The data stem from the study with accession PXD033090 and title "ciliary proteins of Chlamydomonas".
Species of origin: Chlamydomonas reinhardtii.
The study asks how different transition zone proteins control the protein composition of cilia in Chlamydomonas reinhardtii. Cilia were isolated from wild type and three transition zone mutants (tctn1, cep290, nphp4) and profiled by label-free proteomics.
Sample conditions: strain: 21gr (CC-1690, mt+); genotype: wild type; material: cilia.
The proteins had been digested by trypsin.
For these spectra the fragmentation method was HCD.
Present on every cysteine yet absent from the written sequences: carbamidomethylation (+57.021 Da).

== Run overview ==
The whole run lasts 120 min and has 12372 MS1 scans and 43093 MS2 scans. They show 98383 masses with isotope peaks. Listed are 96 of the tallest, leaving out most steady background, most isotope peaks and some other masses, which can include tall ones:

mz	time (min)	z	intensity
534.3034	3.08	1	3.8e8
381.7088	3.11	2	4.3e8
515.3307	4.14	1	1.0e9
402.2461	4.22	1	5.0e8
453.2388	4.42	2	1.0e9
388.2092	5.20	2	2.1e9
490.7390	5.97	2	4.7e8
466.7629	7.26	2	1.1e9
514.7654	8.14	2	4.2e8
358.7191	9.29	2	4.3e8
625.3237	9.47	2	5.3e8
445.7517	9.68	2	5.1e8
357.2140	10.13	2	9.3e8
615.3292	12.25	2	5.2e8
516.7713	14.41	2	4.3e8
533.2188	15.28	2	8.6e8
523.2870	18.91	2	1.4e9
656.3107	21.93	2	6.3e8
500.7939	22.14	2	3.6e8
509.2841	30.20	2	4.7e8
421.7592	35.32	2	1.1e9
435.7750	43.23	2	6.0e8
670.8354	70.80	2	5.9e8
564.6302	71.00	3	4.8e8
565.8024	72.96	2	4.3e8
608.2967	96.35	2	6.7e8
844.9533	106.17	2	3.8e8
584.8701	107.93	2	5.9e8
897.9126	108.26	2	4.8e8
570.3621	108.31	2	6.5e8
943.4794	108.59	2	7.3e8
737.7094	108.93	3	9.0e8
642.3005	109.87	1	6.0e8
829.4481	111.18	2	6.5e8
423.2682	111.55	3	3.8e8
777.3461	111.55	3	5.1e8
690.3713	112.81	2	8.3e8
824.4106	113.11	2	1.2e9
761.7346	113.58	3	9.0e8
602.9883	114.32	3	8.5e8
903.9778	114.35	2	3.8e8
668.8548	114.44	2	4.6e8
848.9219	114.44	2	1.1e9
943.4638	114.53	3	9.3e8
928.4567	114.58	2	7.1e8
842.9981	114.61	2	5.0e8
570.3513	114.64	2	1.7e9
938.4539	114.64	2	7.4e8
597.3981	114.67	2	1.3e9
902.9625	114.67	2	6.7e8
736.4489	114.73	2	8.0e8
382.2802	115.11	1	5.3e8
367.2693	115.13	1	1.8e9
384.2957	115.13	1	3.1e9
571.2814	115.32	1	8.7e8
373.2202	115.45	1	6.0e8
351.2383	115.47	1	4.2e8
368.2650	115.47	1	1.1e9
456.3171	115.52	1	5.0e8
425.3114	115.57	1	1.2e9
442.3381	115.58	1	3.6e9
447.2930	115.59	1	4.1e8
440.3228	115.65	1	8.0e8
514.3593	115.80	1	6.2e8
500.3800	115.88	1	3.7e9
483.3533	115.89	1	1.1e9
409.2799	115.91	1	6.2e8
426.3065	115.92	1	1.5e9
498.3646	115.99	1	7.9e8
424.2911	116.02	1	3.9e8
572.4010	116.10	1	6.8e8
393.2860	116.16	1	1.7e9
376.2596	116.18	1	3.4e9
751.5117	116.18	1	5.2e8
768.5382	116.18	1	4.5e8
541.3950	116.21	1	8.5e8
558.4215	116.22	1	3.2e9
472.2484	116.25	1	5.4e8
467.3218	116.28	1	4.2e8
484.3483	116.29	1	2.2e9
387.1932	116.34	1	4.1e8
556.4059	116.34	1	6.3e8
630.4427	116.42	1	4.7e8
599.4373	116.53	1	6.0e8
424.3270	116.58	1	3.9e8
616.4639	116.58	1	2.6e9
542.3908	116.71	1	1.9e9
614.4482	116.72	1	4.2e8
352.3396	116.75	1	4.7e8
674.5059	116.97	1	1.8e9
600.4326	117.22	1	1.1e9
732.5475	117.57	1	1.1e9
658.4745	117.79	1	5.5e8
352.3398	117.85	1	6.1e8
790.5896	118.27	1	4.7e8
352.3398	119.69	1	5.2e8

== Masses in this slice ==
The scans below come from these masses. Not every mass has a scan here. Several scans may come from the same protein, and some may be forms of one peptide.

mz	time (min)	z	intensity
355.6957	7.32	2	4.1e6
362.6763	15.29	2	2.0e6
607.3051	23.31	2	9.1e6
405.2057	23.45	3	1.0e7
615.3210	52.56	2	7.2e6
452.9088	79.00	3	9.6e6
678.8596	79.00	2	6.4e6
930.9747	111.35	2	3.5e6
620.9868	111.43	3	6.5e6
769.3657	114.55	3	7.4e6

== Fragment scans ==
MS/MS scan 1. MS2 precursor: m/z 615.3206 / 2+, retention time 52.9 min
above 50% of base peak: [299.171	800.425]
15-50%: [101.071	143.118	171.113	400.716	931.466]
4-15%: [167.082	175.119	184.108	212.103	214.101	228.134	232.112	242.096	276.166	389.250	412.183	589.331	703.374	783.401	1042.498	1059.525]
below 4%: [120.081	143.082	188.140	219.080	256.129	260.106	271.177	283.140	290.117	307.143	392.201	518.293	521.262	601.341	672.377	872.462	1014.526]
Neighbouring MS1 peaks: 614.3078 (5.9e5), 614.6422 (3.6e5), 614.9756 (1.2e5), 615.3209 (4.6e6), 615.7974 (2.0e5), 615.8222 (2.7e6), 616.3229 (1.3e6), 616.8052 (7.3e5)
Peak labels: y1 at 175.119, y2 at 276.166, y3 at 389.250, y4 at 518.293, y5 at 589.331, y6 at 703.374, y7 at 800.425, y7 2+ at 400.716, y8 at 931.466, y9 at 1059.525, b2 at 171.113, b3 at 299.171, y7-NH3 at 783.401, y7-NH3 2+ at 392.201, y9-NH3 at 1042.498, y9-H2O 2+ at 521.262, a2 at 143.118, a3 at 271.177, int(PN-CO) at 184.108, int(PN) at 212.103, int(VQ) at 228.134, int(QM-CO) at 232.112, int(QM) at 260.106, int(PNA) at 283.140, int(PNAE) at 412.183, Q immonium at 101.071
Matches:
1. AVQMPNAEITR, 99%

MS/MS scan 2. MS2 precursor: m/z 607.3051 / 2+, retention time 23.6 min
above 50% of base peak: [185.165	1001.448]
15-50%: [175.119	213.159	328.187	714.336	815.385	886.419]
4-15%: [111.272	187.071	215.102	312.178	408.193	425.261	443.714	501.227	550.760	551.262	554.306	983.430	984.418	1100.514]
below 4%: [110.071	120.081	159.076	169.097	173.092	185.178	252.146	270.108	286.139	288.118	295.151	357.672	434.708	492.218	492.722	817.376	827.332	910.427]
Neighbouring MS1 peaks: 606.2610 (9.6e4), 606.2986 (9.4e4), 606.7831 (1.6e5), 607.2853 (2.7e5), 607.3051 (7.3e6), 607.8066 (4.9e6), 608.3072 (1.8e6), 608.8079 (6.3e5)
Peak labels: y1 at 175.119, y2 at 312.178, y3 at 425.261, y4 at 554.306, y5 at 714.336, y5 2+ at 357.672, y6 at 815.385, y6 2+ at 408.193, y7 at 886.419, y7 2+ at 443.714, y8 at 1001.448, y8 2+ at 501.227, y9 at 1100.514, y9 2+ at 550.760, b2 at 213.159, b3 at 328.187, y2-NH3 at 295.151, y7-H2O 2+ at 434.708, y8-H2O at 983.430, y8-NH3 at 984.418, y8-H2O 2+ at 492.218, a2 at 185.165, int(DA-CO) at 159.076, int(AT) at 173.092, int(DA) at 187.071, int(VD) at 215.102, int(DAT-H2O) at 270.108, int(VDA) at 286.139, int(DAT) at 288.118, H immonium at 110.071, y8-H2O 2+ M+1 at 492.722, y9 2+ M+1 at 551.262
Matches:
1. LVDATCELHR, 99%

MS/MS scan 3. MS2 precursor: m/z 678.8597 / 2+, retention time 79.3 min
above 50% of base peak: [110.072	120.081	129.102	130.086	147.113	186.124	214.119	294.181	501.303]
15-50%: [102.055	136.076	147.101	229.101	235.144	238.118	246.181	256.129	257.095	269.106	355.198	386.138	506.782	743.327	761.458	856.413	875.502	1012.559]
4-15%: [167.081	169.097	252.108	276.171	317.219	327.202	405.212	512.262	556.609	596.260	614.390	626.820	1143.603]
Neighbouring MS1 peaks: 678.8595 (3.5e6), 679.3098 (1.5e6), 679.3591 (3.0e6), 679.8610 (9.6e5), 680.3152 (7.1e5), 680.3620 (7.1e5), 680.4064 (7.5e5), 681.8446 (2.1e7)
Peak labels: y1 at 147.113, y2 at 246.181, y3 at 317.219, y5 at 501.303, y6 at 614.390, y7 at 761.458, y8 at 875.502, y9 at 1012.559, y9 2+ at 506.782, y10 at 1143.603, b2 at 214.119, b5 at 596.260, b6 at 743.327, b7 at 856.413, y1-H2O at 129.102, y1-NH3 at 130.086, a2 at 186.124, int(PSA-H2O) at 238.118, int(HN) at 252.108, int(PSA) at 256.129, int(MH) at 269.106, int(PSAV) at 355.198, int(HNFL) at 512.262, H immonium at 110.072, F immonium at 120.081
Matches:
1. NVMHNFLPSAVK, 99%

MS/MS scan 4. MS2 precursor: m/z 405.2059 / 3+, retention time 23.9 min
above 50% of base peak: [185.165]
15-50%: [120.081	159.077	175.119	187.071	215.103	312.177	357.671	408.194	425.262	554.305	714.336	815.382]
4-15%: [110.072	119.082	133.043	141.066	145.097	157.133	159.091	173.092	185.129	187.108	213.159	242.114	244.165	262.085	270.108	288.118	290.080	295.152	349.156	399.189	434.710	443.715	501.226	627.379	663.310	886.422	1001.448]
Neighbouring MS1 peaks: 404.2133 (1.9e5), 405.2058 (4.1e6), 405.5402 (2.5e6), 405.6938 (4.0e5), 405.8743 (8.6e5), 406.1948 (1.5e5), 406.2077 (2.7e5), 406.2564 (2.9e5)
Same neutral mass as scan 2, at another charge and at about the same time. Recurring here: that scan's y5, y5 2+, y6, y6 2+, y7, y7 2+, y8 and y8 2+.
Peak labels: y1 at 175.119, y2 at 312.177, y3 at 425.262, y4 at 554.305, y5 at 714.336, y5 2+ at 357.671, y6 at 815.382, y6 2+ at 408.194, y7 at 886.422, y7 2+ at 443.715, y8 at 1001.448, y8 2+ at 501.226, b2 at 213.159, y2-NH3 at 295.152, y5-NH3 2+ at 349.156, y6-H2O 2+ at 399.189, y7-H2O 2+ at 434.710, a2 at 185.165, int(AT-CO) at 145.097, int(DA-CO) at 159.077, int(AT) at 173.092, int(DA) at 187.071, int(VD-CO) at 187.108, int(VD) at 215.103, int(TC) at 262.085, int(DAT-H2O) at 270.108, int(DAT) at 288.118, int(CE) at 290.080, H immonium at 110.072, C(cam) immonium at 133.043
Matches:
1. LVDATCELHR, 99%

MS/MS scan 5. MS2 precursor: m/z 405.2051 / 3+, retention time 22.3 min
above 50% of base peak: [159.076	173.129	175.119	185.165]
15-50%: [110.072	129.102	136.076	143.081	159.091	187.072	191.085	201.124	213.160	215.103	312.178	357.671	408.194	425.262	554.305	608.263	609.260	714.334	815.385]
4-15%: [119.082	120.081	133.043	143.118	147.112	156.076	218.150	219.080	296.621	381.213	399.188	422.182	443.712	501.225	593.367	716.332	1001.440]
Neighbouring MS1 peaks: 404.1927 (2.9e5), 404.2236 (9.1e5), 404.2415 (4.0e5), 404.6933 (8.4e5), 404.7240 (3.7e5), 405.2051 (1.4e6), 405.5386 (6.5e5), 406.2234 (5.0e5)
The same neutral mass as scan 2, at another charge. Recurring here: scan 2's y4, y5, y5 2+, y6, y6 2+, y7 2+, y8 and y8 2+.
Peak labels: y1 at 175.119, y2 at 312.178, y3 at 425.262, y4 at 554.305, y5 at 714.334, y5 2+ at 357.671, y6 at 815.385, y6 2+ at 408.194, y7 2+ at 443.712, y8 at 1001.440, y8 2+ at 501.225, b2 at 213.160, y6-H2O 2+ at 399.188, b4-H2O at 381.213, a2 at 185.165, int(DA-CO) at 159.076, int(DA) at 187.072, int(VD) at 215.103, H immonium at 110.072, C(cam) immonium at 133.043
Matches:
1. LVDATCELHR, 99%

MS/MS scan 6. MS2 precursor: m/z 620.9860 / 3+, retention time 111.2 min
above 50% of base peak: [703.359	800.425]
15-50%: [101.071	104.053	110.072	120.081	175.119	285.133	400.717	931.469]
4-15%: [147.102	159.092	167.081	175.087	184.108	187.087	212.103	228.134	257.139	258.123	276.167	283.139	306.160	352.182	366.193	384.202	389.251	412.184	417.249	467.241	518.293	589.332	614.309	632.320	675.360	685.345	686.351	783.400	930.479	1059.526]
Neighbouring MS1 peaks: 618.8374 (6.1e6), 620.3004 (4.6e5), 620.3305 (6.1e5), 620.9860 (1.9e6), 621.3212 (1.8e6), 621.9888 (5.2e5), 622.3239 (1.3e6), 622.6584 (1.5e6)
Compared with scan 1, the neutral mass is about 631.31 Da heavier. Recurring here: that scan's y2, y3, y4, y5, y7, y7 2+, y8 and y9. Shifted by that mass: scan 1's b3 to 930.479 (b8 here).
Peak labels: y1 at 175.119, y2 at 276.167, y3 at 389.251, y4 at 518.293, y5 at 589.332, y7 at 800.425, y7 2+ at 400.717, y8 at 931.469, y9 at 1059.526, b2 at 285.133, b3 at 384.202, b5 at 632.320, b6 at 703.359, b6 2+ at 352.182, b8 at 930.479, y6-NH3 at 686.351, y7-NH3 at 783.400, b3-H2O at 366.193, b4-H2O at 467.241, b5-H2O at 614.309, b6-H2O at 685.345, a2 at 257.139, a6 at 675.360, int(PN-CO) at 184.108, int(PN) at 212.103, int(VQ) at 228.134, int(PNA) at 283.139, int(PNAE) at 412.184, Q immonium at 101.071, M immonium at 104.053, H immonium at 110.072, F immonium at 120.081
Matches:
1. HFVTFAVQMPNAEITR, 99%

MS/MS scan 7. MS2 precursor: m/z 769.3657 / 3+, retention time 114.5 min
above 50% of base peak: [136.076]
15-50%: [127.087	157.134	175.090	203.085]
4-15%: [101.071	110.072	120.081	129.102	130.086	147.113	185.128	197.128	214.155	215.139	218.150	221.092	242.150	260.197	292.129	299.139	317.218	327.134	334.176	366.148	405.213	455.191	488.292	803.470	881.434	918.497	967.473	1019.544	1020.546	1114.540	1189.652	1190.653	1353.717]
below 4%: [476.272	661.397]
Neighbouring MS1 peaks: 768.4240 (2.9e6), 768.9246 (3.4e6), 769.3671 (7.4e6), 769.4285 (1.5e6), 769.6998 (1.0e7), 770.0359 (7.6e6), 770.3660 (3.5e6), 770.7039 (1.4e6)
Peak labels: y1 at 147.113, y2 at 218.150, y3 at 317.218, y9 at 967.473, y10 at 1114.540, b2 at 203.085, b3 at 366.148, y1-H2O at 129.102, y1-NH3 at 130.086, a2 at 175.090, int(QI-CO) at 214.155, int(QI) at 242.150, int(YQ) at 292.129, int(YY-CO) at 299.139, int(YY) at 327.134, int(YQI) at 405.213, int(YYQ) at 455.191, Q immonium at 101.071, H immonium at 110.072, F immonium at 120.081, Y immonium at 136.076
Matches:
1. AMYYQIIDGHFSSFDVDVAK, 90%

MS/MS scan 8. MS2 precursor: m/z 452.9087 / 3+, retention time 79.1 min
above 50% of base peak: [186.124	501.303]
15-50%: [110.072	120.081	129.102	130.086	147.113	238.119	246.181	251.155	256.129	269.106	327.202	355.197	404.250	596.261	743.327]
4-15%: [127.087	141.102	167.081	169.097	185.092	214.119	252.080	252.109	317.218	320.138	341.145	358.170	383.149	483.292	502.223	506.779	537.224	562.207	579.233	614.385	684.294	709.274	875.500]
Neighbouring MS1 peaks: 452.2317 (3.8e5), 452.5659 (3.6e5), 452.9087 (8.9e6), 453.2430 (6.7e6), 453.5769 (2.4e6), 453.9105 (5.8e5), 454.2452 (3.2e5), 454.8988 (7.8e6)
The same neutral mass as scan 3, in a different charge state and at about the same time. The peaks in common include that scan's b6, y1, y2, y3, y5, y6, y8 and y9 2+.
Peak labels: y1 at 147.113, y2 at 246.181, y3 at 317.218, y4 at 404.250, y5 at 501.303, y5 2+ at 251.155, y6 at 614.385, y8 at 875.500, y9 2+ at 506.779, b2 at 214.119, b5 at 596.261, b6 at 743.327, y1-H2O at 129.102, y1-NH3 at 130.086, y5-H2O at 483.292, b5-NH3 at 579.233, a2 at 186.124, int(PS-H2O) at 167.081, int(PS) at 185.092, int(PSA-H2O) at 238.119, int(HN) at 252.109, int(PSA) at 256.129, int(MH) at 269.106, int(PSAV) at 355.197, int(MHN) at 383.149, H immonium at 110.072, F immonium at 120.081
Matches:
1. NVMHNFLPSAVK, 99%

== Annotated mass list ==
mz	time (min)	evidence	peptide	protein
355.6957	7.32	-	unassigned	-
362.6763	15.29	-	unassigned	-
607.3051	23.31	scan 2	LVDATCELHR	ODA4
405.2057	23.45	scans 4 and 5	LVDATCELHR	ODA4
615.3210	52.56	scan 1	AVQMPNAEITR	ODA4
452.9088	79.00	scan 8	NVMHNFLPSAVK	ODA4
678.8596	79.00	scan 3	NVMHNFLPSAVK	ODA4
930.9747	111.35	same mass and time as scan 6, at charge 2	HFVTFAVQMPNAEITR	ODA4
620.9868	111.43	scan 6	HFVTFAVQMPNAEITR	ODA4
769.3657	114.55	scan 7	AMYYQIIDGHFSSFDVDVAK	ODA4

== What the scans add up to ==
- Scans 1, 2, 3, 4, 5, 6, 7 and 8: 5 peptides of Dynein beta chain, flagellar outer arm (ODA4, Q39565). These scans cover residues 2661-2696 and 2701-2722 of its 4568 residues.